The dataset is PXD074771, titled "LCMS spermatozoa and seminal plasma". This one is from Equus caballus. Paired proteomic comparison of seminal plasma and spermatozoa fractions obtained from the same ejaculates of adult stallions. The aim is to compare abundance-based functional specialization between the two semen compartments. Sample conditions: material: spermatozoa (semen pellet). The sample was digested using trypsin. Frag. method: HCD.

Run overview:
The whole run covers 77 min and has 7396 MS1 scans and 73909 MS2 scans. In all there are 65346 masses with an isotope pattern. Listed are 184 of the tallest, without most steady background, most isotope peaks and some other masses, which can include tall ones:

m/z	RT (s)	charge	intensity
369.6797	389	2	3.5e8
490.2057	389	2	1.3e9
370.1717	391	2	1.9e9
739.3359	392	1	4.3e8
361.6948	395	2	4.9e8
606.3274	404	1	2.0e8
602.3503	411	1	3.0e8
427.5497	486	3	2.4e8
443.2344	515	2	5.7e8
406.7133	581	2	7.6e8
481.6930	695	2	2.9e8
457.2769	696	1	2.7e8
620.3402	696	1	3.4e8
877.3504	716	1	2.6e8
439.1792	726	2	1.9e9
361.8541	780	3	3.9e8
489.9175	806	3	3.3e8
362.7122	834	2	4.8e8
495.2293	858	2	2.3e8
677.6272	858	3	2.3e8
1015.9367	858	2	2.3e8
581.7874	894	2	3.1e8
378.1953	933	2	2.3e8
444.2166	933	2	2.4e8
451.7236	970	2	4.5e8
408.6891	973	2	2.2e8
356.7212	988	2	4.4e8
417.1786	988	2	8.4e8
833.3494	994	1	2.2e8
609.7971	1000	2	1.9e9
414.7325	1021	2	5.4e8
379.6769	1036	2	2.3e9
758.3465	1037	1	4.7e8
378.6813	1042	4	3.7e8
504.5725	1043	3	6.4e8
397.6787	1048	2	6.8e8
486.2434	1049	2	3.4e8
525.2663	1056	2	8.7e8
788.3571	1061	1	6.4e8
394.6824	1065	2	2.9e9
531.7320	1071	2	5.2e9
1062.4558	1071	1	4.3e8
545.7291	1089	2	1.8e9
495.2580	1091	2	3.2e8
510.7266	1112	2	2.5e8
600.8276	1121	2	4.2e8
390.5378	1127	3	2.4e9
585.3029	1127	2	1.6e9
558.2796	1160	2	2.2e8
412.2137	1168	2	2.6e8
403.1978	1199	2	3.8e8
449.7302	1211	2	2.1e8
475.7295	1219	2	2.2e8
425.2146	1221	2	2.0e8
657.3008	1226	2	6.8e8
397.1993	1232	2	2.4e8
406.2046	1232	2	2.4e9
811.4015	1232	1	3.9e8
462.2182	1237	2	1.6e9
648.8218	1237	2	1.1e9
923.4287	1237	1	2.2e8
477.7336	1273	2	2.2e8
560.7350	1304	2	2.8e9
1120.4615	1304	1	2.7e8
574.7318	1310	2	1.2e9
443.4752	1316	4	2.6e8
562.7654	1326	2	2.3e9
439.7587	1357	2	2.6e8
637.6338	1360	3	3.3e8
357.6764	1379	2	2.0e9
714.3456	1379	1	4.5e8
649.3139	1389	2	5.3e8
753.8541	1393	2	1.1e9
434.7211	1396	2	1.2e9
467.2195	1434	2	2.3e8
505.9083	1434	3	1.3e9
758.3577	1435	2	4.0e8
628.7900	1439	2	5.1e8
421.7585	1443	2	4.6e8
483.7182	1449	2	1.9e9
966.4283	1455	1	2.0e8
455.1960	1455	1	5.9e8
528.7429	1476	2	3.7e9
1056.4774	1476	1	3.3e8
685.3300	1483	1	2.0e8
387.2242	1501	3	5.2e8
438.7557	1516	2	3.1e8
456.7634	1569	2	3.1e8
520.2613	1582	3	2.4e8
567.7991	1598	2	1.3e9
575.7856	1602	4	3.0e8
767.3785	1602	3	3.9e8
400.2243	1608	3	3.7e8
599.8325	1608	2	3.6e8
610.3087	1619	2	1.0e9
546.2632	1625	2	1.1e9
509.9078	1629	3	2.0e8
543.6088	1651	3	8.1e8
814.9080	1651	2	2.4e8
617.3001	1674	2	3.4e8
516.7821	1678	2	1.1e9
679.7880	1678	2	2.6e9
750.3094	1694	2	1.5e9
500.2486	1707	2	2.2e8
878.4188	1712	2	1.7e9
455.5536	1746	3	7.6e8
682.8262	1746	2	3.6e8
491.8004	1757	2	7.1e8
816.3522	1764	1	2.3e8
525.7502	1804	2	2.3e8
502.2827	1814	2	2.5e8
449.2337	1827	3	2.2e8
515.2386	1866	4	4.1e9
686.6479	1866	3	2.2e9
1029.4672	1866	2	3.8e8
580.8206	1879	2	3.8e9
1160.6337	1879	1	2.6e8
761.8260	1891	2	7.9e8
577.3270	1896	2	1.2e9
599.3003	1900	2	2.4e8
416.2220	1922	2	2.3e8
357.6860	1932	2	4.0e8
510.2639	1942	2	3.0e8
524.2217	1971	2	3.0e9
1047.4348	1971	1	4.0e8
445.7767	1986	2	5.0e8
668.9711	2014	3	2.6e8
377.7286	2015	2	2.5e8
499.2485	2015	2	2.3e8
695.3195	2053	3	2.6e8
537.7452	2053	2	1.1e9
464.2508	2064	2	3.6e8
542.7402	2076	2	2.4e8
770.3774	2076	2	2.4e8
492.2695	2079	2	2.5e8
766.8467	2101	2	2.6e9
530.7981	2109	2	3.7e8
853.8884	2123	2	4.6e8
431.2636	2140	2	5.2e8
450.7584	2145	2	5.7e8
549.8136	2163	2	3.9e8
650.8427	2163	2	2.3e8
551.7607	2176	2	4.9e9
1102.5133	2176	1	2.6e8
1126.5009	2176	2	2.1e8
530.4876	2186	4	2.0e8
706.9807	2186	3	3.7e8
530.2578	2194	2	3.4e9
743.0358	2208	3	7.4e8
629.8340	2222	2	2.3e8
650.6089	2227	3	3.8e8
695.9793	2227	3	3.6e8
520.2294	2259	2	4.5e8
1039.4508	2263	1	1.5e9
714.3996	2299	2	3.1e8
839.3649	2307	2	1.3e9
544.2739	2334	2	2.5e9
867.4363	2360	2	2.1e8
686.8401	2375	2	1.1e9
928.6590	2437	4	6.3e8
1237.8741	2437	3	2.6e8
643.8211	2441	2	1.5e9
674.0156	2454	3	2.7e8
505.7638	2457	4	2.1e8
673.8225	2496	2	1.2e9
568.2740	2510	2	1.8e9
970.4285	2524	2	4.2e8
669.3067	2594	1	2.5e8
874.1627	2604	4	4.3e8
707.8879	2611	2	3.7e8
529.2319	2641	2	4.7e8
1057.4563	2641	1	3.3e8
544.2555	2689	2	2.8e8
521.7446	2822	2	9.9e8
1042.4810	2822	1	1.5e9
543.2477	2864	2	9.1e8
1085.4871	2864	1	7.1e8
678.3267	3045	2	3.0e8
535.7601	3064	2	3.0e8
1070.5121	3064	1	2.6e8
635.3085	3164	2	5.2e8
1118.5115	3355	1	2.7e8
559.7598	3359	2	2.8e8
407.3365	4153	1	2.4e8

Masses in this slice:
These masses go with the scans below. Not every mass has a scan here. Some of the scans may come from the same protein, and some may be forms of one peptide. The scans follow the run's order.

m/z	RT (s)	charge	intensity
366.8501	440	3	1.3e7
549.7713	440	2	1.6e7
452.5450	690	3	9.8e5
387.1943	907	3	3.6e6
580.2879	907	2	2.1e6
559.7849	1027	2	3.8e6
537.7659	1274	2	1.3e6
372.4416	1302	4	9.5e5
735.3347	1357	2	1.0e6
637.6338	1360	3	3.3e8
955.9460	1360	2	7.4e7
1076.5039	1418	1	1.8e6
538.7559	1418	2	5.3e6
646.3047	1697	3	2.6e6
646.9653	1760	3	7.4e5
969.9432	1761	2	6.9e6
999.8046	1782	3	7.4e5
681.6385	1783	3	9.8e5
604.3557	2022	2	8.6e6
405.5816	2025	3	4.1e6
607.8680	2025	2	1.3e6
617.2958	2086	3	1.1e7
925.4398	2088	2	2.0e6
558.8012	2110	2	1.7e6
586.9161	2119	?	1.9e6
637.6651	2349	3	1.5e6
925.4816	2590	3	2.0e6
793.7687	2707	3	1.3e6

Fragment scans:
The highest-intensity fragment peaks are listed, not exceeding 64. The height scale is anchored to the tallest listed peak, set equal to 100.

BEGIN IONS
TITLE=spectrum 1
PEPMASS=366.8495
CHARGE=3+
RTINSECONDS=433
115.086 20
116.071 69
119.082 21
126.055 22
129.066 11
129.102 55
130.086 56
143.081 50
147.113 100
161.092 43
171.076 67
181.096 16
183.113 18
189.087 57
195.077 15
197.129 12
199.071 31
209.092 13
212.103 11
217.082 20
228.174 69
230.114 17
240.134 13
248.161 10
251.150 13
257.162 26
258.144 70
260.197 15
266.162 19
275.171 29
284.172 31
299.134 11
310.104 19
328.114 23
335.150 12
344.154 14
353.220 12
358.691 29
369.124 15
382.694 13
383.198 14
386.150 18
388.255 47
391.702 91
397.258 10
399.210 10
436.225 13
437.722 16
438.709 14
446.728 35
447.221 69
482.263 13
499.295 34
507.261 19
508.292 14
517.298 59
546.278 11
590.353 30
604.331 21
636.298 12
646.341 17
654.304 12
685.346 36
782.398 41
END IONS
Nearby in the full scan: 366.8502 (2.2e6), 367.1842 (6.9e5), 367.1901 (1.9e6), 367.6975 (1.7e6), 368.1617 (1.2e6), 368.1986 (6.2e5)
Candidate peptides: {"STQPC[Carbamidomethyl]QLHK": 0.99}
Protein: NPC intracellular cholesterol transporter 2 (NPC2, F7CIW5)
Explained peaks: 147.113 is y1, 391.702 is y6++, 447.221 is y7-NH3++, 171.076 is b2-H2O, 189.087 is b2, 130.086 is y1-NH3, 129.102 is y1-H2O, 161.092 is a2, 782.398 is y6, 685.346 is y5, 284.172 is y2, 266.162 is y2-H2O, 386.150 is int. QPC[Carbamidomethyl], 508.292 is y4-NH3, 299.134 is b3-H2O, 397.258 is y3

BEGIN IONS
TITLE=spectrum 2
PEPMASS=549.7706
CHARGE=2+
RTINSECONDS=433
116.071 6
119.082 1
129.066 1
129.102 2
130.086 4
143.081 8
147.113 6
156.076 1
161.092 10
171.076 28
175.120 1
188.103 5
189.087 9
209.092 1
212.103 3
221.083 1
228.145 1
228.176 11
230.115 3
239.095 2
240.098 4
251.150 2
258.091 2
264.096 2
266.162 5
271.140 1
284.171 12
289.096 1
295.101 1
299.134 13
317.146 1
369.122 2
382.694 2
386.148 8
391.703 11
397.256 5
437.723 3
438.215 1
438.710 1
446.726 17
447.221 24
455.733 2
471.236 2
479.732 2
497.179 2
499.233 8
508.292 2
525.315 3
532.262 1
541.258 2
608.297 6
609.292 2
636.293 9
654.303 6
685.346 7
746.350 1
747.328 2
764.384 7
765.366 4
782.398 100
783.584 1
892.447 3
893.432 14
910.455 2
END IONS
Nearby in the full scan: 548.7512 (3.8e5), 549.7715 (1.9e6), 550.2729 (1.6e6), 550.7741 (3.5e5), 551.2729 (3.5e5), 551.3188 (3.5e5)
The same neutral mass as scan 1, at another charge and at about the same time. Shared peaks include scan 1's b2, y1, y2, y3, y5, y6 and y6++.
Candidate peptides: {"STQPC[Carbamidomethyl]QLHK": 0.99}
Protein: NPC intracellular cholesterol transporter 2 (NPC2, F7CIW5)
Explained peaks: 782.398 is y6, 171.076 is b2-H2O, 447.221 is y7-NH3++, 893.432 is y7-NH3, 299.134 is b3-H2O, 284.171 is y2, 391.703 is y6++, 161.092 is a2, 636.293 is int. PC[Carbamidomethyl]QLH, 189.087 is b2, 386.148 is int. QPC[Carbamidomethyl], 499.233 is int. PC[Carbamidomethyl]QL, 685.346 is y5, 147.113 is y1, 266.162 is y2-H2O, 397.256 is y3, 765.366 is y6-NH3, 130.086 is y1-NH3, 230.115 is int. TQ, 212.103 is int. TQ-H2O, 525.315 is y4, 508.292 is y4-NH3, 251.150 is int. LH, 910.455 is y7, 129.102 is y1-H2O, 541.258 is precursor-NH3++, 258.091 is int. PC[Carbamidomethyl], 455.733 is y7++, 317.146 is b3, 289.096 is int. C[Carbamidomethyl]Q

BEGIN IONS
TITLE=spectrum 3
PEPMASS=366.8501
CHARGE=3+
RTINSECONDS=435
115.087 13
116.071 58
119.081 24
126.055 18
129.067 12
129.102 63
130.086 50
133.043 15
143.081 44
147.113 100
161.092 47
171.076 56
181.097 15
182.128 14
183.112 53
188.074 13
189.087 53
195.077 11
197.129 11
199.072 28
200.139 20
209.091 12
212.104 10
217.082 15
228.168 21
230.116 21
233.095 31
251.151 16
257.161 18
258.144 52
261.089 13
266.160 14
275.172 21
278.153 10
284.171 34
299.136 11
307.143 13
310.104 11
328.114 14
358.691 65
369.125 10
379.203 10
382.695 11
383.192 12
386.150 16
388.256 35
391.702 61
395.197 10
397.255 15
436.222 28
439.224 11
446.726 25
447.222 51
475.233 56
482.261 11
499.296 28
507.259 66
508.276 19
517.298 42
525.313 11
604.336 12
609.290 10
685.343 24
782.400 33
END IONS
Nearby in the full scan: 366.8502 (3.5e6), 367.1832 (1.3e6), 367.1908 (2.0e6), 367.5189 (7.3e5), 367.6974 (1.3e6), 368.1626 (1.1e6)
Same precursor as scan 1 and at about the same time. The peaks in common include scan 1's b2, y1, y2, y3, y5, y6 and y6++.
Candidate peptides: {"STQPC[Carbamidomethyl]QLHK": 0.99}
Protein: NPC intracellular cholesterol transporter 2 (NPC2, F7CIW5)
Explained peaks: 147.113 is y1, 129.102 is y1-H2O, 391.702 is y6++, 171.076 is b2-H2O, 189.087 is b2, 447.222 is y7-NH3++, 130.086 is y1-NH3, 161.092 is a2, 284.171 is y2, 782.400 is y6, 685.343 is y5, 386.150 is int. QPC[Carbamidomethyl], 133.043 is imm. C(cam), 397.255 is y3, 266.160 is y2-H2O, 383.192 is y6-NH3++, 525.313 is y4, 299.136 is b3-H2O

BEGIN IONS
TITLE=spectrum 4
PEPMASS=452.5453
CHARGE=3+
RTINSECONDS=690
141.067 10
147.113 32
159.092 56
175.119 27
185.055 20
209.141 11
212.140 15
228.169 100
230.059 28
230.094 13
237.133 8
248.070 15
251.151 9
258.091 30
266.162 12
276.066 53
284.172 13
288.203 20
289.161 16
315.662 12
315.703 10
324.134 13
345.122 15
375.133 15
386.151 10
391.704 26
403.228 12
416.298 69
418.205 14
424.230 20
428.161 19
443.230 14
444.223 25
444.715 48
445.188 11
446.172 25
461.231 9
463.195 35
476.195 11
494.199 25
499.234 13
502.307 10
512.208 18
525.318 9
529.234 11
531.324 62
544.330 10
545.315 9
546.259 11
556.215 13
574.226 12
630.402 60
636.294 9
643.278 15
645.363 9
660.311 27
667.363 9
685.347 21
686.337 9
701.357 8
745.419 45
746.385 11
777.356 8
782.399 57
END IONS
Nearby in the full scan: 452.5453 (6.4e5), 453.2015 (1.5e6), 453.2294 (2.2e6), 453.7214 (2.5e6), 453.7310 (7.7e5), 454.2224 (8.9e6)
Against scan 3, the neutral mass is about 257.09 Da heavier. Shared peaks include scan 3's y1, y2, y4, y5, y6 and y6++. Moved by the same mass: that scan's b2 to 446.172 (b4 here).
Candidate peptides: {"PC[Carbamidomethyl]STQPC[Carbamidomethyl]QLHK": 0.99}
Protein: NPC intracellular cholesterol transporter 2 (NPC2, F7CIW5)
Explained peaks: 782.399 is y6, 147.113 is y1, 258.091 is b2, 391.704 is y6++, 446.172 is b4, 685.347 is y5, 428.161 is b4-H2O, 345.122 is b3, 499.234 is int. PC[Carbamidomethyl]QL, 230.094 is a2, 556.215 is b5-H2O, 284.172 is y2, 266.162 is y2-H2O, 574.226 is b5, 386.151 is int. QPC[Carbamidomethyl], 636.294 is int. PC[Carbamidomethyl]QLH, 525.318 is y4

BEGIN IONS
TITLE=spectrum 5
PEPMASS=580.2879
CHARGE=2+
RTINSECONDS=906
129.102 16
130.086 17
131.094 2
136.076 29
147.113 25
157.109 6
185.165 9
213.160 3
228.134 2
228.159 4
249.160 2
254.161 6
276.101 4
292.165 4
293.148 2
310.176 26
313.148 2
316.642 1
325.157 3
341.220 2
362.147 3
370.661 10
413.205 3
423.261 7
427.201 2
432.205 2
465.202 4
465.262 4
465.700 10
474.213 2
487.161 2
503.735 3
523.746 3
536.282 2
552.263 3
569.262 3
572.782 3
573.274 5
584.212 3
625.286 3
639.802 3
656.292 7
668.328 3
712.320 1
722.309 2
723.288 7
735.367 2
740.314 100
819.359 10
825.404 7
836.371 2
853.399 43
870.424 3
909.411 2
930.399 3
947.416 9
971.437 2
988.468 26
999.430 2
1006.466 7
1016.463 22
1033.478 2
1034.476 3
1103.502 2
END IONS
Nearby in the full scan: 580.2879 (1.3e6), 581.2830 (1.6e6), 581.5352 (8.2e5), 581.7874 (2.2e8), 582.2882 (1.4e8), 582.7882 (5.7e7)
Candidate peptides: {"LVQYSHRPC[Carbamidomethyl]": 0.95}
Protein: CMP-N-acetylneuraminate-beta-galactosamide-alpha-2,3-sialyltransferase 1 (ST3GAL1, F6Q8K7)
Explained peaks: 136.076 is imm. Y, 819.359 is y6, 465.700 is y7-NH3++, 185.165 is a2, 947.416 is y7, 656.292 is y5, 465.202 is y7-H2O++, 276.101 is y2, 569.262 is y4, 523.746 is y8++, 213.160 is b2, 474.213 is y7++, 341.220 is b3, 432.205 is y3

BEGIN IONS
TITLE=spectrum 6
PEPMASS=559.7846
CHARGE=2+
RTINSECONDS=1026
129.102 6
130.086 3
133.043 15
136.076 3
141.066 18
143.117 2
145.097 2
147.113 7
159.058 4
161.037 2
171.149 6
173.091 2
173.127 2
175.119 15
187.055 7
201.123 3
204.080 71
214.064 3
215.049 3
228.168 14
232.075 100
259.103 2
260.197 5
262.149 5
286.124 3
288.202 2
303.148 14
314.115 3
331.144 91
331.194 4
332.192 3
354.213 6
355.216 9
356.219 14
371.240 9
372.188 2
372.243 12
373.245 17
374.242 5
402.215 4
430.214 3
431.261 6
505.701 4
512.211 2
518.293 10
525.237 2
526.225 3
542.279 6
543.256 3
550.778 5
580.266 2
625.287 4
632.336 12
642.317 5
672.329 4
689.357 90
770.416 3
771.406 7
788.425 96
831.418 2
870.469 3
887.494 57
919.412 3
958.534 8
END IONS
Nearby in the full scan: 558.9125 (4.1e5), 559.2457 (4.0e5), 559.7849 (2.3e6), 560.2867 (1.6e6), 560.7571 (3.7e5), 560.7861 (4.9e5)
Candidate peptides: {"C[Carbamidomethyl]AVVGNSGNLK": 0.99}
Protein: CMP-N-acetylneuraminate-beta-galactosamide-alpha-2,3-sialyltransferase 1 (ST3GAL1, F6Q8K7)
Explained peaks: 232.075 is b2, 788.425 is y8, 331.144 is b3, 689.357 is y7, 204.080 is a2, 887.494 is y9, 133.043 is a1, 303.148 is a3, 632.336 is y6, 518.293 is y5, 958.534 is y10, 147.113 is y1, 771.406 is y8-NH3, 129.102 is y1-H2O, 431.261 is y4, 550.778 is precursor-H2O++, 374.242 is y3, 260.197 is y2, 402.215 is a4, 672.329 is y7-NH3, 870.469 is y9-NH3, 214.064 is b2-H2O, 430.214 is b4, 130.086 is y1-NH3, 770.416 is y8-H2O, 372.188 is int. SGNL, 259.103 is int. GNS

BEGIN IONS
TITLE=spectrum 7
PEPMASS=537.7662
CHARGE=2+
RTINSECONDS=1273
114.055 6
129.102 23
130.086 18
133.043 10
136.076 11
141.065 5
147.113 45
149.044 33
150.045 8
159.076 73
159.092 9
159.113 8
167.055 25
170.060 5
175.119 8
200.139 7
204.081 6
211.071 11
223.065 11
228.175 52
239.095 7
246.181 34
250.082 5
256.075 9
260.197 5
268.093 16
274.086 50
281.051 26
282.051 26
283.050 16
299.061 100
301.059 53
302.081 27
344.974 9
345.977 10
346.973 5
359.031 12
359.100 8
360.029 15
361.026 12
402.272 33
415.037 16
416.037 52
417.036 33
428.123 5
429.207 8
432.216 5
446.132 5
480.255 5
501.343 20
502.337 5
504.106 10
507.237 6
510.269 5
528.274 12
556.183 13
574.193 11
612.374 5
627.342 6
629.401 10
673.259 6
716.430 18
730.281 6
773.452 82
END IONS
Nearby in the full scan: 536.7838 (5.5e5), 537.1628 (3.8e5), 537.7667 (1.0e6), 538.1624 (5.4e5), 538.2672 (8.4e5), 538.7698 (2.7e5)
Candidate peptides: {"[Delta:H(2)C(2)]-DC[Carbamidomethyl]GSQVGVVK": 0.90}
Protein: NPC intracellular cholesterol transporter 2 (NPC2, F7CIW5)
Explained peaks: 773.452 is y8, 274.086 is a2, 147.113 is y1, 246.181 is y2, 402.272 is y4, 302.081 is b2, 129.102 is y1-H2O, 501.343 is y5, 716.430 is y7, 130.086 is y1-NH3, 556.183 is b5-H2O, 574.193 is b5, 133.043 is imm. C(cam), 629.401 is y6, 359.100 is b3, 114.055 is a1, 673.259 is b6, 730.281 is b7, 428.123 is b4-H2O, 612.374 is y6-NH3, 446.132 is b4

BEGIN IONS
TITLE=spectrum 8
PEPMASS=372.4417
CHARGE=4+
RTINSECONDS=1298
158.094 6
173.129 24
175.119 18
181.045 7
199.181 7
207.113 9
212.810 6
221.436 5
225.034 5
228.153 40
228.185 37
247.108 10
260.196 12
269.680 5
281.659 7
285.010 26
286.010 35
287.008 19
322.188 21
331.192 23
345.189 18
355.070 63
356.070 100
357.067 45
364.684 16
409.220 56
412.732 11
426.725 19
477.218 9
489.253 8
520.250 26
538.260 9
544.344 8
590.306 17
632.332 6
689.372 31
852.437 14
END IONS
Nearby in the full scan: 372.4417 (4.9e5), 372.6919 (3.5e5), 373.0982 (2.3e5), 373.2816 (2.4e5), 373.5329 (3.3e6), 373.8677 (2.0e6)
Candidate peptides: {"TTHHLVYPESFR": 0.99}
Protein: CMP-N-acetylneuraminate-beta-galactosamide-alpha-2,3-sialyltransferase 1 (ST3GAL1, F6Q8K7)
Explained peaks: 409.220 is y3, 689.372 is b6, 520.250 is y4-H2O, 322.188 is y2, 426.725 is b7++, 345.189 is b6++, 175.119 is y1, 590.306 is b5, 852.437 is b7, 477.218 is b4, 538.260 is y4, 489.253 is int. THHL, 158.094 is y1-NH3

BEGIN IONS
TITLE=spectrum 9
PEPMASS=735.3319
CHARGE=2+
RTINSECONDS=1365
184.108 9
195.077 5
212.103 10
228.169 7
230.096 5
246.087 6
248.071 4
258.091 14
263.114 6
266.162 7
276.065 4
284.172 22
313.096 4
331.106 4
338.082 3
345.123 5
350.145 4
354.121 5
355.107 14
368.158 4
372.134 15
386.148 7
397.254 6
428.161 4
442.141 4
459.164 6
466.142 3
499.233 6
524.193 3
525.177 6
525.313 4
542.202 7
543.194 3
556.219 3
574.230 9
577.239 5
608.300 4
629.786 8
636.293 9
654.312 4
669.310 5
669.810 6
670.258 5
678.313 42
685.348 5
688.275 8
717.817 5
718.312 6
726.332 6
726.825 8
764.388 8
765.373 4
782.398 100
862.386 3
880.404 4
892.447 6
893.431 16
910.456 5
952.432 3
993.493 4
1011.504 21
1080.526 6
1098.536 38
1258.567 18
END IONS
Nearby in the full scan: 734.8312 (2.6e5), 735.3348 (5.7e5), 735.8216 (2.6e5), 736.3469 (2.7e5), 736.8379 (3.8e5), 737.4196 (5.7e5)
Relative to scan 4, this peptide measures about 114.04 Da heavier. Recurring here: scan 4's y2, y4, y5 and y6. Moved by the same mass: scan 4's b2 to 372.134 (b3 here), b3 to 459.164 (b4 here), b5 to 688.275 (b6 here).
Candidate peptides: {"NPC[Carbamidomethyl]STQPC[Carbamidomethyl]QLHK": 0.99}
Protein: NPC intracellular cholesterol transporter 2 (NPC2, F7CIW5)
Explained peaks: 782.398 is y6, 678.313 is y11++, 1098.536 is y9, 284.172 is y2, 1011.504 is y8, 1258.567 is y10, 893.431 is y7-NH3, 372.134 is b3, 258.091 is int. PC[Carbamidomethyl], 355.107 is b3-NH3, 212.103 is b2, 574.230 is int. PC[Carbamidomethyl]STQ, 636.293 is int. PC[Carbamidomethyl]QLH, 184.108 is a2, 629.786 is y10++, 726.825 is precursor-NH3++, 688.275 is b6, 542.202 is b5-H2O, 266.162 is y2-H2O, 386.148 is int. QPC[Carbamidomethyl], 397.254 is y3, 499.233 is int. PC[Carbamidomethyl]QL, 459.164 is b4, 726.332 is precursor-H2O++, 1080.526 is y9-H2O, 669.810 is y11-H2O++ isotope, 910.456 is y7, 669.310 is y11-H2O++, 354.121 is b3-H2O, 230.096 is int. PC[Carbamidomethyl]-CO, 670.258 is b6-H2O, 195.077 is b2-NH3, 345.123 is int. PC[Carbamidomethyl]S, 685.348 is y5, 442.141 is b4-NH3, 525.313 is y4, 248.071 is int. C[Carbamidomethyl]S, 765.373 is y6-NH3, 993.493 is y8-H2O

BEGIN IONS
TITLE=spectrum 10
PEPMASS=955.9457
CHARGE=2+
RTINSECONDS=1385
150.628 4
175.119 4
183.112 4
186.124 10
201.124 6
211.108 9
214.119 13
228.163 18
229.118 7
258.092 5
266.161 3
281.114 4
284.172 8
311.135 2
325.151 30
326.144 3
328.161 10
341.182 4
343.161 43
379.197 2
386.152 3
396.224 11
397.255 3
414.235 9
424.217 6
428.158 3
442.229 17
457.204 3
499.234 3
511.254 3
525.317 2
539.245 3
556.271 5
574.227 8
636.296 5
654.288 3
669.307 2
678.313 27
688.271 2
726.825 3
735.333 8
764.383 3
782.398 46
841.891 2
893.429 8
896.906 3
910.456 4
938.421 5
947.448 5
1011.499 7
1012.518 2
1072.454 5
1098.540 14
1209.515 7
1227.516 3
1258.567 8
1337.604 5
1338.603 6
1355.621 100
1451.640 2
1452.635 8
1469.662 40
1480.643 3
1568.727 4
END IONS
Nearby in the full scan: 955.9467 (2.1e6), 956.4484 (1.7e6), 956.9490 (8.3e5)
Compared with scan 9, the neutral mass is about 441.23 Da heavier. Shared peaks include scan 9's y3, y4, y6, y7, y8, y9, y10 and y11++.
Candidate peptides: {"EVNVNPC[Carbamidomethyl]STQPC[Carbamidomethyl]QLHK": 0.99}
Protein: NPC intracellular cholesterol transporter 2 (NPC2, F7CIW5)
Explained peaks: 1355.621 is y11, 782.398 is y6, 343.161 is b3, 1469.662 is y12, 325.151 is b3-H2O, 678.313 is y11++, 442.229 is b4, 1098.540 is y9, 214.119 is int. VN, 186.124 is int. VN-CO, 328.161 is int. NVN, 414.235 is a4, 211.108 is b2-H2O, 1452.635 is y12-NH3, 284.172 is y2, 1258.567 is y10, 735.333 is y12++, 574.227 is int. PC[Carbamidomethyl]STQ, 893.429 is y7-NH3, 229.118 is b2, 1209.515 is b11-NH3, 1011.499 is y8, 424.217 is b4-H2O, 201.124 is a2, 1338.603 is y11-NH3, 636.296 is b6-NH3, 258.092 is int. PC[Carbamidomethyl], 556.271 is b5, 1337.604 is y11-H2O, 1568.727 is y13, 910.456 is y7, 397.255 is y3, 499.234 is int. PC[Carbamidomethyl]QL, 539.245 is b5-NH3, 266.161 is y2-H2O, 726.825 is y12-NH3++, 386.152 is int. QPC[Carbamidomethyl], 669.307 is y11-H2O++, 841.891 is y14++, 525.317 is y4, 1451.640 is y12-H2O

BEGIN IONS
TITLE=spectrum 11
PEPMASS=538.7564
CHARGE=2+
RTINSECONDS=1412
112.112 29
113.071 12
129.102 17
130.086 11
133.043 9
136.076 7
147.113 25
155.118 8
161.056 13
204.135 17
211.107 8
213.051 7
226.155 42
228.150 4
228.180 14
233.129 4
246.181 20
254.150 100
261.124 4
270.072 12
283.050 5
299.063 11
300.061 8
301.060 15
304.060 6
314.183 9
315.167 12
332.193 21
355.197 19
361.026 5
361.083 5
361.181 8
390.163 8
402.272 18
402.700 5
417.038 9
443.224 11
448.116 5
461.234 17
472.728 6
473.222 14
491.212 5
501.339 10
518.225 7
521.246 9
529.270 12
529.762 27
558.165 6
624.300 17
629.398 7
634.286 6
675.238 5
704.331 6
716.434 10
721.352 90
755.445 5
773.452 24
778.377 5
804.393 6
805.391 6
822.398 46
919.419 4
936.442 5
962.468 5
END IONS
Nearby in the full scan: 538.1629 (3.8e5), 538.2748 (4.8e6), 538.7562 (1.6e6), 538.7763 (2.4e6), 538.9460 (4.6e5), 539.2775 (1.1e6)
Against scan 7, this peptide measures about 1.98 Da heavier. Shared peaks include scan 7's y1, y2, y4, y5, y6, y7 and y8. Shifted by that mass: scan 7's b2 to 304.060, b3 to 361.083, b4 to 448.116, b6 to 675.238.
Candidate peptides: {"[Formyl]-DC[Carbamidomethyl]GSQVGVVK": 0.90}
Protein: NPC intracellular cholesterol transporter 2 (NPC2, F7CIW5)
Explained peaks: 147.113 is y1, 773.452 is y8, 246.181 is y2, 402.272 is y4, 129.102 is y1-H2O, 130.086 is y1-NH3, 716.434 is y7, 501.339 is y5, 133.043 is imm. C(cam), 629.398 is y6, 304.060 is b2, 558.165 is b5-H2O, 448.116 is b4, 361.083 is b3, 675.238 is b6, 755.445 is y8-H2O

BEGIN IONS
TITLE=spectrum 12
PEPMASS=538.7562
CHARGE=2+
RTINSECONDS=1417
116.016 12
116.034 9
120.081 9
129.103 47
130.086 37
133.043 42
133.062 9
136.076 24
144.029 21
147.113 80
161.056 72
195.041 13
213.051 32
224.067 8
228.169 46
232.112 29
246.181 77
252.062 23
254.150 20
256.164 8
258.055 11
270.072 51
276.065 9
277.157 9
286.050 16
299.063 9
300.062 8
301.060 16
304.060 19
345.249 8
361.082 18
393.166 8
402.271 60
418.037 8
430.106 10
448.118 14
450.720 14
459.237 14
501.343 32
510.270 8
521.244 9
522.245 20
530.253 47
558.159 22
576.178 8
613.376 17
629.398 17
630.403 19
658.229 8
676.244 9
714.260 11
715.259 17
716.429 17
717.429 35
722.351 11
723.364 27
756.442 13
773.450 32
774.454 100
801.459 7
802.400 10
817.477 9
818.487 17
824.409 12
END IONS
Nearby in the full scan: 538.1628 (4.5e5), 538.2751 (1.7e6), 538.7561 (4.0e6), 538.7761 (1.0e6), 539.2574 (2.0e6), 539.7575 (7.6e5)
Same precursor as scan 11 and at about the same time. Shared peaks include scan 11's b4, y1, y2, y4, y5, y6, y7 and y8.
Candidate peptides: {"[Formyl]-DC[Carbamidomethyl]GSQVGVVK": 0.90}
Protein: NPC intracellular cholesterol transporter 2 (NPC2, F7CIW5)
Explained peaks: 147.113 is y1, 246.181 is y2, 402.271 is y4, 129.103 is y1-H2O, 228.169 is y2-H2O, 133.043 is imm. C(cam), 130.086 is y1-NH3, 501.343 is y5, 773.450 is y8, 558.159 is b5-H2O, 144.029 is b1, 304.060 is b2, 361.082 is b3, 716.429 is y7, 629.398 is y6, 286.050 is b2-H2O, 448.118 is b4, 714.260 is b7-H2O, 430.106 is b4-H2O, 276.065 is a2, 116.034 is a1, 345.249 is y3, 256.164 is int. VGV, 576.178 is b5

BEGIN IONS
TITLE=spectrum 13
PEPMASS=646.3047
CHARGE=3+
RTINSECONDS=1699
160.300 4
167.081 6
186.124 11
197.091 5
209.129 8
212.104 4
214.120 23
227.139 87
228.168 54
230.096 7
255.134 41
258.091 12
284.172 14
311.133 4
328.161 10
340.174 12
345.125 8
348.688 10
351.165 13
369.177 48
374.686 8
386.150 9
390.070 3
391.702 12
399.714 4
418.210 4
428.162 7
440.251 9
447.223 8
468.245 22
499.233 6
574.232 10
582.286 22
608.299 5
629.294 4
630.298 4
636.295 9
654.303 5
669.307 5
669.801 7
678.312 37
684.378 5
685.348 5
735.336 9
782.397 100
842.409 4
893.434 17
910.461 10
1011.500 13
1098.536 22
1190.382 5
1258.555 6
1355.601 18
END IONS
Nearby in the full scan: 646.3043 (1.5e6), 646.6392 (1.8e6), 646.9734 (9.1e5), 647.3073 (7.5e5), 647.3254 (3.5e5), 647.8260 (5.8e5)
Against scan 10, the neutral mass is about 26.02 Da heavier. Shared peaks include that scan's y2, y6, y7, y8, y9, y10, y11++ and y12++. Shifted by that mass: that scan's b2 to 255.134, b3 to 369.177, b4 to 468.245, b5 to 582.286.
Candidate peptides: {"[Delta:H(2)C(2)]-EVNVNPC[Carbamidomethyl]STQPC[Carbamidomethyl]QLHK": 0.90}
Protein: NPC intracellular cholesterol transporter 2 (NPC2, F7CIW5)
Explained peaks: 782.397 is y6, 227.139 is a2, 369.177 is b3, 255.134 is b2, 678.312 is y11++, 214.120 is int. VN, 468.245 is b4, 1098.536 is y9, 582.286 is b5, 893.434 is y7-NH3, 284.172 is y2, 1011.500 is y8, 351.165 is b3-H2O, 258.091 is int. PC[Carbamidomethyl], 391.702 is y6++, 186.124 is int. VN-CO, 910.461 is y7, 574.232 is int. PC[Carbamidomethyl]STQ, 328.161 is int. NVN, 636.295 is int. PC[Carbamidomethyl]QLH, 735.336 is y12++, 386.150 is int. QPC[Carbamidomethyl], 440.251 is a4, 345.125 is int. PC[Carbamidomethyl]S, 447.223 is y7-NH3++, 669.801 is y11-NH3++, 230.096 is int. PC[Carbamidomethyl]-CO, 1258.555 is y10, 499.233 is int. PC[Carbamidomethyl]QL, 669.307 is y11-H2O++, 685.348 is y5, 212.104 is int. NP

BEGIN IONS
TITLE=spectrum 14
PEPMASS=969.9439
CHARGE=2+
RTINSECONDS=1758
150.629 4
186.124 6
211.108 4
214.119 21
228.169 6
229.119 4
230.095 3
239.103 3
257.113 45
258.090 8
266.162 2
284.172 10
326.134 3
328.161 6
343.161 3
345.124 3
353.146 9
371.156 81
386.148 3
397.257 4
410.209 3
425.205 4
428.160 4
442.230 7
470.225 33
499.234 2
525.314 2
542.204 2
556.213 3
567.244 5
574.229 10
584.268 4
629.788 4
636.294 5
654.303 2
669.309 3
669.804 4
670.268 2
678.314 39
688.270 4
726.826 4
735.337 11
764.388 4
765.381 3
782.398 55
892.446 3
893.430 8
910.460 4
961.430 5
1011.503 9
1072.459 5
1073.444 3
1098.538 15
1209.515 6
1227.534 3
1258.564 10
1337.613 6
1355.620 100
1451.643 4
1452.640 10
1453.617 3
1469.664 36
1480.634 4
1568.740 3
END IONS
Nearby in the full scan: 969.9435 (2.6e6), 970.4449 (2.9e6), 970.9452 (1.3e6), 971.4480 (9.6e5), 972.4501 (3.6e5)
Against scan 10, this peptide measures about 28.00 Da heavier. The peaks in common include that scan's y8, y9, y10, y11, y11++, y12, y12++ and y13. Shifted by that mass: that scan's b2 to 257.113, b3 to 371.156, b4 to 470.225, b5 to 584.268.
Candidate peptides: {"[Formyl]-EVNVNPC[Carbamidomethyl]STQPC[Carbamidomethyl]QLHK": 0.90}
Protein: NPC intracellular cholesterol transporter 2 (NPC2, F7CIW5)
Explained peaks: 1355.620 is y11, 371.156 is b3, 782.398 is y6, 257.113 is b2, 678.314 is y11++, 1469.664 is y12, 470.225 is b4, 214.119 is int. VN, 1098.538 is y9, 735.337 is y12++, 574.229 is int. PC[Carbamidomethyl]STQ, 1258.564 is y10, 284.172 is y2, 1452.640 is y12-NH3, 1011.503 is y8, 353.146 is b3-H2O, 893.430 is y7-NH3, 258.090 is int. PC[Carbamidomethyl], 442.230 is a4, 328.161 is int. NVN, 186.124 is int. VN-CO, 1337.613 is y11-H2O, 961.430 is precursor-NH3++, 567.244 is b5-NH3, 636.294 is int. PC[Carbamidomethyl]QLH, 910.460 is y7, 229.119 is a2, 629.788 is y10++, 584.268 is b5, 726.826 is y12-NH3++, 397.257 is y3, 1451.643 is y12-H2O, 669.804 is y11-NH3++, 1568.740 is y13, 239.103 is b2-H2O, 669.309 is y11-H2O++, 343.161 is a3, 345.124 is int. PC[Carbamidomethyl]S, 230.095 is int. PC[Carbamidomethyl]-CO, 386.148 is int. QPC[Carbamidomethyl], 499.234 is int. PC[Carbamidomethyl]QL, 525.314 is y4, 266.162 is y2-H2O

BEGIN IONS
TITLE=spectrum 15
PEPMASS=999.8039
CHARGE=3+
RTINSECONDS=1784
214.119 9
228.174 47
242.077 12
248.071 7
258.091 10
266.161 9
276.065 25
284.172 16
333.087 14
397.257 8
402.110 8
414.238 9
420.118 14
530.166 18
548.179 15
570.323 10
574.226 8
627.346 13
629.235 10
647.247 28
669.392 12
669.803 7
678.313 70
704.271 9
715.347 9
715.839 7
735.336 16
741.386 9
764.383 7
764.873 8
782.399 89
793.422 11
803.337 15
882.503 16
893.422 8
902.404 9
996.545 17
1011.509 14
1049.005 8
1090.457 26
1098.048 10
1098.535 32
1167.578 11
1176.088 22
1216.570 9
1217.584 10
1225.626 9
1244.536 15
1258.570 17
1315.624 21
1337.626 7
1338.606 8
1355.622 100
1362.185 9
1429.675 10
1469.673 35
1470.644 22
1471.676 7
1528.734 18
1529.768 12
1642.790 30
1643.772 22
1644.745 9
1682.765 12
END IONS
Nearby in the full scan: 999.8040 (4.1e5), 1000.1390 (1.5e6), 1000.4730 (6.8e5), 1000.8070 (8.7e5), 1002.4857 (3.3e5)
Compared with scan 10, the neutral mass is about 1086.51 Da heavier. The peaks in common include scan 10's y6, y8, y9, y10, y11, y11++, y12 and y12++. Moved by the same mass: scan 10's b2 to 1315.624 (b12 here), b3 to 1429.675 (b13 here), b4 to 1528.734 (b14 here), b5 to 1642.790 (b15 here).
Candidate peptides: {"DC[Carbamidomethyl]GSQVGVVK[Carbamidomethyl]EVNVNPC[Carbamidomethyl]STQPC[Carbamidomethyl]QLHK": 0.65, "DC[Carbamidomethyl]GSQVGVVKE[Carbamidomethyl]VNVNPC[Carbamidomethyl]STQPC[Carbamidomethyl]QLHK": 0.05}
The fragments leave the site open.
Protein: NPC intracellular cholesterol transporter 2 (NPC2, F7CIW5), if the peptide is right
Explained peaks for the leading candidate: 1355.622 is y11, 782.399 is y6, 678.313 is y11++, 1469.673 is y12, 1098.535 is y9, 1642.790 is b15, 647.247 is b6, 276.065 is b2, 1176.088 is y20++, 1315.624 is b12, 530.166 is b5-H2O, 1528.734 is b14, 1258.570 is y10, 284.172 is y2, 735.336 is y12++, 548.179 is b5, 803.337 is b8, 1011.509 is y8, 333.087 is b3, 420.118 is b4, 1682.765 is y14, 1167.578 is y20-NH3++, 629.235 is b6-H2O, 258.091 is int. PC[Carbamidomethyl], 1429.675 is b13, 1098.048 is y18++, 704.271 is b7, 715.347 is b13++, 902.404 is b9, 1216.570 is b11, 214.119 is int. VN, 1225.626 is y21++, 414.238 is int. VK[Carbamidomethyl]E, 266.161 is y2-H2O, 1338.606 is y11-NH3, 893.422 is y7-NH3, 574.226 is int. PC[Carbamidomethyl]STQ, 397.257 is y3, 402.110 is b4-H2O, 764.873 is b14++, 669.803 is y11-NH3++, 248.071 is a2, 1337.626 is y11-H2O

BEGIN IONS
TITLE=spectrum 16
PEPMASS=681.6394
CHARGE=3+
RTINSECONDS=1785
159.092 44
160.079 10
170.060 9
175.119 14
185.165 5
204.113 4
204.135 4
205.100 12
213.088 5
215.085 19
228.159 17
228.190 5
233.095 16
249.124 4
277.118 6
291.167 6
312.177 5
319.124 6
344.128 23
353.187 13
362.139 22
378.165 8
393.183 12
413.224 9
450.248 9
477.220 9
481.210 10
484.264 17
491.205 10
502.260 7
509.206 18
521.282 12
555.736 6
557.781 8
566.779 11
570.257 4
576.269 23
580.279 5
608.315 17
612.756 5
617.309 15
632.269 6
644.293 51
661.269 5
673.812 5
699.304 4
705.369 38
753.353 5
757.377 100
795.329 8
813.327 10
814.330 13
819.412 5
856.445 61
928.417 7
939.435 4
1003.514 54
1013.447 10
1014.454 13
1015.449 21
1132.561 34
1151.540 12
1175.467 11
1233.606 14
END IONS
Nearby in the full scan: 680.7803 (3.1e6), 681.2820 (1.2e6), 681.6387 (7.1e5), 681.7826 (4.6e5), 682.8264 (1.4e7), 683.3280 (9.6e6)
Candidate peptides: {"GNWHHYWENNPSAGAFR": 0.99}
Protein: CMP-N-acetylneuraminate-beta-galactosamide-alpha-2,3-sialyltransferase 1 (ST3GAL1, F6Q8K7)
Explained peaks: 159.092 is imm. W, 705.369 is y7, 608.315 is y6, 175.119 is y1, 353.187 is y7++, 521.282 is y5, 491.205 is b7++, 450.248 is y4, 795.329 is b6, 555.736 is b8++, 632.269 is b5, 661.269 is b10-NH3++, 612.756 is b9++, 819.412 is y8

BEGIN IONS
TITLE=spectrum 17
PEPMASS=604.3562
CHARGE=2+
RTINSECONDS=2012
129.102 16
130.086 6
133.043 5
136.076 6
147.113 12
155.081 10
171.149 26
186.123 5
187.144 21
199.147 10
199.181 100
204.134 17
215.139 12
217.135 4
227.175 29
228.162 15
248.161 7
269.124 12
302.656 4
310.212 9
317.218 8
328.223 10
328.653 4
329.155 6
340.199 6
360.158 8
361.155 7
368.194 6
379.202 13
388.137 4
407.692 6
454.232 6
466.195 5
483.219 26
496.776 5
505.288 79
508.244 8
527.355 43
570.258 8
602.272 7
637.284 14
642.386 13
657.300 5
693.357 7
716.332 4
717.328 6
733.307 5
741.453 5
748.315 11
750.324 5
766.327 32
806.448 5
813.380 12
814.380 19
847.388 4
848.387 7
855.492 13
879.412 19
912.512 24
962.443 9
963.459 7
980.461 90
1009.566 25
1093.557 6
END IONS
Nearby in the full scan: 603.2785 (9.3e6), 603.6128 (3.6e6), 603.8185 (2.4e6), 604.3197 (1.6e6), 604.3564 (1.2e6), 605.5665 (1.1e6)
Candidate peptides: {"VVPGNVDPLLGK": 0.99}
Protein: CMP-N-acetylneuraminate-beta-galactosamide-alpha-2,3-sialyltransferase 1 (ST3GAL1, F6Q8K7)
Explained peaks: 505.288 is y10++, 527.355 is y5, 483.219 is int. PGNVD, 171.149 is a2, 1009.566 is y10, 912.512 is y9, 204.134 is y2, 129.102 is y1-H2O, 855.492 is y8, 642.386 is y6, 147.113 is y1, 269.124 is int. PGN, 199.147 is b2, 317.218 is y3, 368.194 is int. VPGN, 130.086 is y1-NH3, 186.123 is y2-H2O, 496.776 is y10-NH3++, 741.453 is y7
Likely also present: LITLEEEMTK, 2+, precursor 603.82. Ions: 227.175 is b2, 248.161 is y2, 328.223 is b3, 379.202 is y3, 508.244 is y4, 637.284 is y5, 766.327 is y6, 879.412 is y7, 980.461 is y8

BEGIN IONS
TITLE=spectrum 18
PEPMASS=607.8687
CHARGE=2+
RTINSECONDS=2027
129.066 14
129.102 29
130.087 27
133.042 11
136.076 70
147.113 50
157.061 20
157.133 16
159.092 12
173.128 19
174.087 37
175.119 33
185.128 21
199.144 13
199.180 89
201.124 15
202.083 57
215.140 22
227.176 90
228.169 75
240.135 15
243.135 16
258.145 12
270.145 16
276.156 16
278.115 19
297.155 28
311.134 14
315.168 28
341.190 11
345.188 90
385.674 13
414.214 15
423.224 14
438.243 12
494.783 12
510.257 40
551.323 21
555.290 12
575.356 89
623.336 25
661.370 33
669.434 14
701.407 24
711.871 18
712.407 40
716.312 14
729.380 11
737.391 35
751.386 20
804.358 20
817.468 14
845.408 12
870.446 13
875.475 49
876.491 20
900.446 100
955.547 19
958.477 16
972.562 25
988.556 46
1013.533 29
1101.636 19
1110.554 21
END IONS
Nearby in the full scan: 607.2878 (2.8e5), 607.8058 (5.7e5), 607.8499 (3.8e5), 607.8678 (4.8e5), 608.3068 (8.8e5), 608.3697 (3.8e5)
Candidate peptides: {"ILIYHPAFIK": 0.99}
Protein: CMP-N-acetylneuraminate-beta-galactosamide-alpha-2,3-sialyltransferase 1 (ST3GAL1, F6Q8K7)
Explained peaks: 227.176 is b2, 575.356 is y5, 199.180 is a2, 136.076 is imm. Y, 147.113 is y1, 875.475 is y7, 988.556 is y8, 712.407 is y6, 129.102 is y1-H2O, 130.087 is y1-NH3, 551.323 is y9++, 955.547 is b8, 1101.636 is y9, 414.214 is int. IYH, 494.783 is y8++, 438.243 is y7++

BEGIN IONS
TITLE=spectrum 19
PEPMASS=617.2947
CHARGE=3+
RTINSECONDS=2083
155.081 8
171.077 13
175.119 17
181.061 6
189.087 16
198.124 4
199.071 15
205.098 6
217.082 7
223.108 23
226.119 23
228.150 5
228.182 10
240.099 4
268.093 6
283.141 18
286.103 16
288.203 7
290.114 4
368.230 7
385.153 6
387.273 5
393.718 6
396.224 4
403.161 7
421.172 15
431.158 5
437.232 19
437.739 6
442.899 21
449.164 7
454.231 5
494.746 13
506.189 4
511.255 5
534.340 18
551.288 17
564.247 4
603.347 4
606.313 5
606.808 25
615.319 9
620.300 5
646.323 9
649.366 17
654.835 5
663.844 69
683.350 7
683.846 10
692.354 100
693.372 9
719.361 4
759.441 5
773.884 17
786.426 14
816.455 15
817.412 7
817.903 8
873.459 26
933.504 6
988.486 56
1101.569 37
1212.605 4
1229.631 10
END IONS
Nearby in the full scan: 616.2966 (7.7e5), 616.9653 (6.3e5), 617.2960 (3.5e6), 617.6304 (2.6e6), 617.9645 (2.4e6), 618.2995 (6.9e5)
Candidate peptides: {"ESSYGPQIDSHDFVLR": 0.99}
Protein: CMP-N-acetylneuraminate-beta-galactosamide-alpha-2,3-sialyltransferase 1 (ST3GAL1, F6Q8K7)
Explained peaks: 692.354 is y12++, 663.844 is y11++, 988.486 is y8, 1101.569 is y9, 873.459 is y7, 606.808 is y10-NH3++, 226.119 is int. PQ, 437.232 is y7++, 283.141 is int. GPQ, 534.340 is y4, 175.119 is y1, 551.288 is y9++, 773.884 is y13++, 649.366 is y5, 189.087 is a2, 286.103 is b3-H2O, 199.071 is b2-H2O, 786.426 is y6, 494.746 is y8++, 1229.631 is y10, 683.846 is y12-NH3++, 615.319 is y10++, 155.081 is int. GP, 217.082 is b2, 449.164 is b4-H2O, 288.203 is y2, 683.350 is y12-H2O++, 393.718 is y6++, 606.313 is y10-H2O++, 387.273 is y3, 454.231 is int. PQID, 654.835 is y11-H2O++, 198.124 is int. PQ-CO, 396.224 is int. GPQI, 1212.605 is y10-NH3, 506.189 is b5-H2O

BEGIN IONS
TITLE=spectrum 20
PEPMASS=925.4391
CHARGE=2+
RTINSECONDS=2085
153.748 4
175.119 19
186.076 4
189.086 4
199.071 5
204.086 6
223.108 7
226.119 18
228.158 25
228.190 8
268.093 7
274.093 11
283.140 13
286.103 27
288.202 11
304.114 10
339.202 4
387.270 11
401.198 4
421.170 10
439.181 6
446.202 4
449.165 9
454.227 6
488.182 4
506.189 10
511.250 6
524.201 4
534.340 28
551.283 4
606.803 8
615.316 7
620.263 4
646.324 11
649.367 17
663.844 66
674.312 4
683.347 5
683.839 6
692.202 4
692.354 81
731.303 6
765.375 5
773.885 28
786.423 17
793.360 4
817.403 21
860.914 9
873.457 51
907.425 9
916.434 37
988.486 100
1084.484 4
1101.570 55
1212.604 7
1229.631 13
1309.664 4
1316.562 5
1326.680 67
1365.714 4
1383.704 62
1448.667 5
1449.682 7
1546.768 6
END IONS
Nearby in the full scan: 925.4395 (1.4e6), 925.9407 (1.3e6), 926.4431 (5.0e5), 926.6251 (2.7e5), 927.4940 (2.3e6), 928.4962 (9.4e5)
Same neutral mass as scan 19, in a different charge state and at about the same time. Recurring here: that scan's y8, y9, y9++, y10, y10++, y11++, y12++ and y13++.
Candidate peptides: {"ESSYGPQIDSHDFVLR": 0.99}
Protein: CMP-N-acetylneuraminate-beta-galactosamide-alpha-2,3-sialyltransferase 1 (ST3GAL1, F6Q8K7)
Explained peaks: 988.486 is y8, 692.354 is y12++, 1326.680 is y11, 663.844 is y11++, 1383.704 is y12, 1101.570 is y9, 873.457 is y7, 916.434 is precursor-H2O++, 534.340 is y4, 773.885 is y13++, 286.103 is b3-H2O, 817.403 is y14++, 175.119 is y1, 226.119 is int. PQ, 649.367 is y5, 786.423 is y6, 1229.631 is y10, 283.140 is int. GPQ, 288.202 is y2, 387.270 is y3, 304.114 is b3, 506.189 is b5-H2O, 449.165 is b4-H2O, 860.914 is y15++, 606.803 is y10-NH3++, 1212.604 is y10-NH3, 615.316 is y10++, 731.303 is b7-H2O, 454.227 is int. PQID, 1546.768 is y13, 683.839 is y12-NH3++, 683.347 is y12-H2O++, 765.375 is y13-NH3++, 199.071 is b2-H2O, 339.202 is int. PQI, 524.201 is b5, 1309.664 is y11-NH3, 189.086 is a2, 551.283 is y9++, 446.202 is int. YGPQ

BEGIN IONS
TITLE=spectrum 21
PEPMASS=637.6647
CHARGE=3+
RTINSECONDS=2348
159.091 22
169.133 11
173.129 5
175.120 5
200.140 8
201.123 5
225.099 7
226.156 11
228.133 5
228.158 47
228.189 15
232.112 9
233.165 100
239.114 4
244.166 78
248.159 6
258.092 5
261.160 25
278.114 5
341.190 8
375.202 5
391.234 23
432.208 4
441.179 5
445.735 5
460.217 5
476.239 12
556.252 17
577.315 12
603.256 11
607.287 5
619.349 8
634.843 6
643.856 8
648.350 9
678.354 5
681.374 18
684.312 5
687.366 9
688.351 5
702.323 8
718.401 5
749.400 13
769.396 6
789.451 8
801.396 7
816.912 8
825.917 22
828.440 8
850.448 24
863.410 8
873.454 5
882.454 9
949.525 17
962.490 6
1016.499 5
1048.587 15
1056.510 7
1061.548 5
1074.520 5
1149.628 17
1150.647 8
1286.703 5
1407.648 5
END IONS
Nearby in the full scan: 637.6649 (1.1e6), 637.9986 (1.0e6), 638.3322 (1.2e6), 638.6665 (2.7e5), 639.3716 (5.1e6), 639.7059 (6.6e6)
Candidate peptides: {"FLNYSHTVVTTAWFPK": 0.99}
Protein: CMP-N-acetylneuraminate-beta-galactosamide-alpha-2,3-sialyltransferase 1 (ST3GAL1, F6Q8K7)
Explained peaks: 233.165 is a2, 244.166 is y2, 261.160 is b2, 850.448 is y7, 391.234 is y3, 825.917 is y14++, 159.091 is imm. W, 1149.628 is y10, 949.525 is y8, 1048.587 is y9, 749.400 is y6, 577.315 is y4, 226.156 is y2-H2O, 687.366 is y12++, 882.454 is y15++, 648.350 is y5, 863.410 is b7, 643.856 is y11++, 816.912 is y14-H2O++, 200.140 is int. LN-CO, 225.099 is int. SH, 634.843 is y11-H2O++, 962.490 is b8, 375.202 is b3, 607.287 is b5-H2O, 173.129 is int. TV-CO, 1061.548 is b9, 873.454 is y15-H2O++, 678.354 is y12-H2O++, 228.133 is int. LN, 278.114 is int. NY, 201.123 is int. TV, 460.217 is int. TTAW, 1286.703 is y11, 239.114 is int. HT, 432.208 is b7++

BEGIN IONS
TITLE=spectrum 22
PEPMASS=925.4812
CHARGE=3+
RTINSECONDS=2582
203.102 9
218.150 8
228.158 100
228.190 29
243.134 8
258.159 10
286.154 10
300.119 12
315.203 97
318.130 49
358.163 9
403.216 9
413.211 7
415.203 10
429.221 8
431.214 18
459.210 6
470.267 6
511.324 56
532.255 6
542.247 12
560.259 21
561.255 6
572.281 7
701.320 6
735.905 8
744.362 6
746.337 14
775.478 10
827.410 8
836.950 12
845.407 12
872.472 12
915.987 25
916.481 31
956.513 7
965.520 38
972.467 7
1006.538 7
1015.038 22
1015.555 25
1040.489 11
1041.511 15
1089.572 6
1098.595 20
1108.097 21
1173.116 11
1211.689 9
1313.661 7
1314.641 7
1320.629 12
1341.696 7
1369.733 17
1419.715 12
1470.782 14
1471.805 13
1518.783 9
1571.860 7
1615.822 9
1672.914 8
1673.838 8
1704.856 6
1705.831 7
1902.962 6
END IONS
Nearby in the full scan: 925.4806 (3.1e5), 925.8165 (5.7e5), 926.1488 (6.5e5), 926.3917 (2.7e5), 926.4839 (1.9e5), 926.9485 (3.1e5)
Candidate peptides: {"TTDLEWVVSATTTGTISHTYVPVPAK": 0.99}
Protein: CMP-N-acetylneuraminate-beta-galactosamide-alpha-2,3-sialyltransferase 1 (ST3GAL1, F6Q8K7)
Explained peaks: 315.203 is y3, 511.324 is y5, 318.130 is b3, 965.520 is y19++, 916.481 is y18++ isotope, 915.987 is y18++, 1015.038 is y20++, 560.259 is b5, 1108.097 is y21++, 1098.595 is y10, 431.214 is b4, 1369.733 is y13, 1470.782 is y14, 746.337 is b6, 872.472 is y17++, 542.247 is b5-H2O, 836.950 is y16++, 300.119 is b3-H2O, 845.407 is b7, 258.159 is int. WV-CO, 286.154 is int. WV, 203.102 is b2, 1211.689 is y11, 358.163 is int. DLE, 218.150 is y2, 1672.914 is y16, 735.905 is y14++, 243.134 is int. LE, 956.513 is y19-H2O++, 1571.860 is y15, 1314.641 is b25++, 413.211 is b4-H2O, 1006.538 is y20-NH3++, 459.210 is int. TDLE

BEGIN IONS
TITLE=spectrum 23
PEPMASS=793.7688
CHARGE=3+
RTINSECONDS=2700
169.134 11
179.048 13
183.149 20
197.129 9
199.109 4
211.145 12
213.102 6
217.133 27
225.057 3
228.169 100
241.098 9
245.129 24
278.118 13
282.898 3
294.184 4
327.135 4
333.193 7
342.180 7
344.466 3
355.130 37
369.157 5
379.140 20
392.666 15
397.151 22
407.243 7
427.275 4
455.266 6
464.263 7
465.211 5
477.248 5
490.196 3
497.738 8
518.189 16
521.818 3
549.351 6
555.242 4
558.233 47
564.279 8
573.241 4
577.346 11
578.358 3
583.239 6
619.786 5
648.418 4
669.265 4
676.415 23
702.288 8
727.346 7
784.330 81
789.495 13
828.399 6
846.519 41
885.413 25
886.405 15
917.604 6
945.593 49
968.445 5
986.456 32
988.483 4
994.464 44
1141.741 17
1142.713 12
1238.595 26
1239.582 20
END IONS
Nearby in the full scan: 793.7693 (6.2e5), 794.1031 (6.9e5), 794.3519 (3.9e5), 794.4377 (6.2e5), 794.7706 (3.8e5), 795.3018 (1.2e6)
Candidate peptides: {"AVVHGIVLGVPVPFPIPEPD[Dehydrated]GC[Carbamidomethyl]K": 0.45}
Protein: NPC intracellular cholesterol transporter 2 (NPC2, F7CIW5), if the peptide is right
Explained peaks: 784.330 is y7, 945.593 is b10, 558.233 is y5, 994.464 is y9, 846.519 is b9, 1238.595 is y11, 676.415 is b7, 392.666 is y7++, 789.495 is b8, 577.346 is b6, 497.738 is y9++, 407.243 is b4, 342.180 is int. PFP, 464.263 is b5, 455.266 is int. PFPI, 549.351 is a6, 619.786 is y11++, 648.418 is a7, 669.265 is y6-H2O, 294.184 is int. PVP, 521.818 is b11++

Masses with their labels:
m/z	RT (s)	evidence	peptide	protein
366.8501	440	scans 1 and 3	STQPC[Carbamidomethyl]QLHK	NPC2
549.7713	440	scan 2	STQPC[Carbamidomethyl]QLHK	NPC2
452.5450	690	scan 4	PC[Carbamidomethyl]STQPC[Carbamidomethyl]QLHK	NPC2
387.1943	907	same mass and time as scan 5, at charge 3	LVQYSHRPC[Carbamidomethyl]	ST3GAL1
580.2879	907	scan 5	LVQYSHRPC[Carbamidomethyl]	ST3GAL1
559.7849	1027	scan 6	C[Carbamidomethyl]AVVGNSGNLK	ST3GAL1
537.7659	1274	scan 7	[Delta:H(2)C(2)]-DC[Carbamidomethyl]GSQVGVVK	NPC2
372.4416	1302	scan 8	TTHHLVYPESFR	ST3GAL1
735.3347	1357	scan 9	NPC[Carbamidomethyl]STQPC[Carbamidomethyl]QLHK	NPC2
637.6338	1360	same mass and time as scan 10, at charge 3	EVNVNPC[Carbamidomethyl]STQPC[Carbamidomethyl]QLHK	NPC2
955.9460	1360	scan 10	EVNVNPC[Carbamidomethyl]STQPC[Carbamidomethyl]QLHK	NPC2
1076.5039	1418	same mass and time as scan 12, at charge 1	[Formyl]-DC[Carbamidomethyl]GSQVGVVK	NPC2
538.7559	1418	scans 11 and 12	[Formyl]-DC[Carbamidomethyl]GSQVGVVK	NPC2
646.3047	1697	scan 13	[Delta:H(2)C(2)]-EVNVNPC[Carbamidomethyl]STQPC[Carbamidomethyl]QLHK	NPC2
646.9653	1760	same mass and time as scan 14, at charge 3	[Formyl]-EVNVNPC[Carbamidomethyl]STQPC[Carbamidomethyl]QLHK	NPC2
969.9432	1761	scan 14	[Formyl]-EVNVNPC[Carbamidomethyl]STQPC[Carbamidomethyl]QLHK	NPC2
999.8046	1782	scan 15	DC[Carbamidomethyl]GSQVGVVK[Carbamidomethyl]EVNVNPC[Carbamidomethyl]STQPC[Carbamidomethyl]QLHK (uncertain)	NPC2, if the peptide is right
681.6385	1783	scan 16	GNWHHYWENNPSAGAFR	ST3GAL1
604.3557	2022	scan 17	VVPGNVDPLLGK	ST3GAL1
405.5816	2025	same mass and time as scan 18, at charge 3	ILIYHPAFIK	ST3GAL1
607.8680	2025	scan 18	ILIYHPAFIK	ST3GAL1
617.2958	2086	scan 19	ESSYGPQIDSHDFVLR	ST3GAL1
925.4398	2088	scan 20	ESSYGPQIDSHDFVLR	ST3GAL1
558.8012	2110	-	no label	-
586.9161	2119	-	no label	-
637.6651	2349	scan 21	FLNYSHTVVTTAWFPK	ST3GAL1
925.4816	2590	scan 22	TTDLEWVVSATTTGTISHTYVPVPAK	ST3GAL1
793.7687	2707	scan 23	AVVHGIVLGVPVPFPIPEPD[Dehydrated]GC[Carbamidomethyl]K (only a guess)	NPC2, if the peptide is right

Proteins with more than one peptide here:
- Scans 1, 2, 3, 4, 7, 9, 10, 11, 12, 13 and 14: 5 peptides of NPC intracellular cholesterol transporter 2 (NPC2, F7CIW5). These scans cover residues 26-51 of its 172 residues. Scans 15 and 23 may belong here too.
- Scans 5, 6, 8, 16, 17, 18, 19, 20, 21 and 22: 9 peptides of CMP-N-acetylneuraminate-beta-galactosamide-alpha-2,3-sialyltransferase 1 (ST3GAL1, F6Q8K7). These scans cover residues 25-40, 53-61, 125-136, 144-170, 187-198, 213-238, 246-255 and 297-313 of its 342 residues.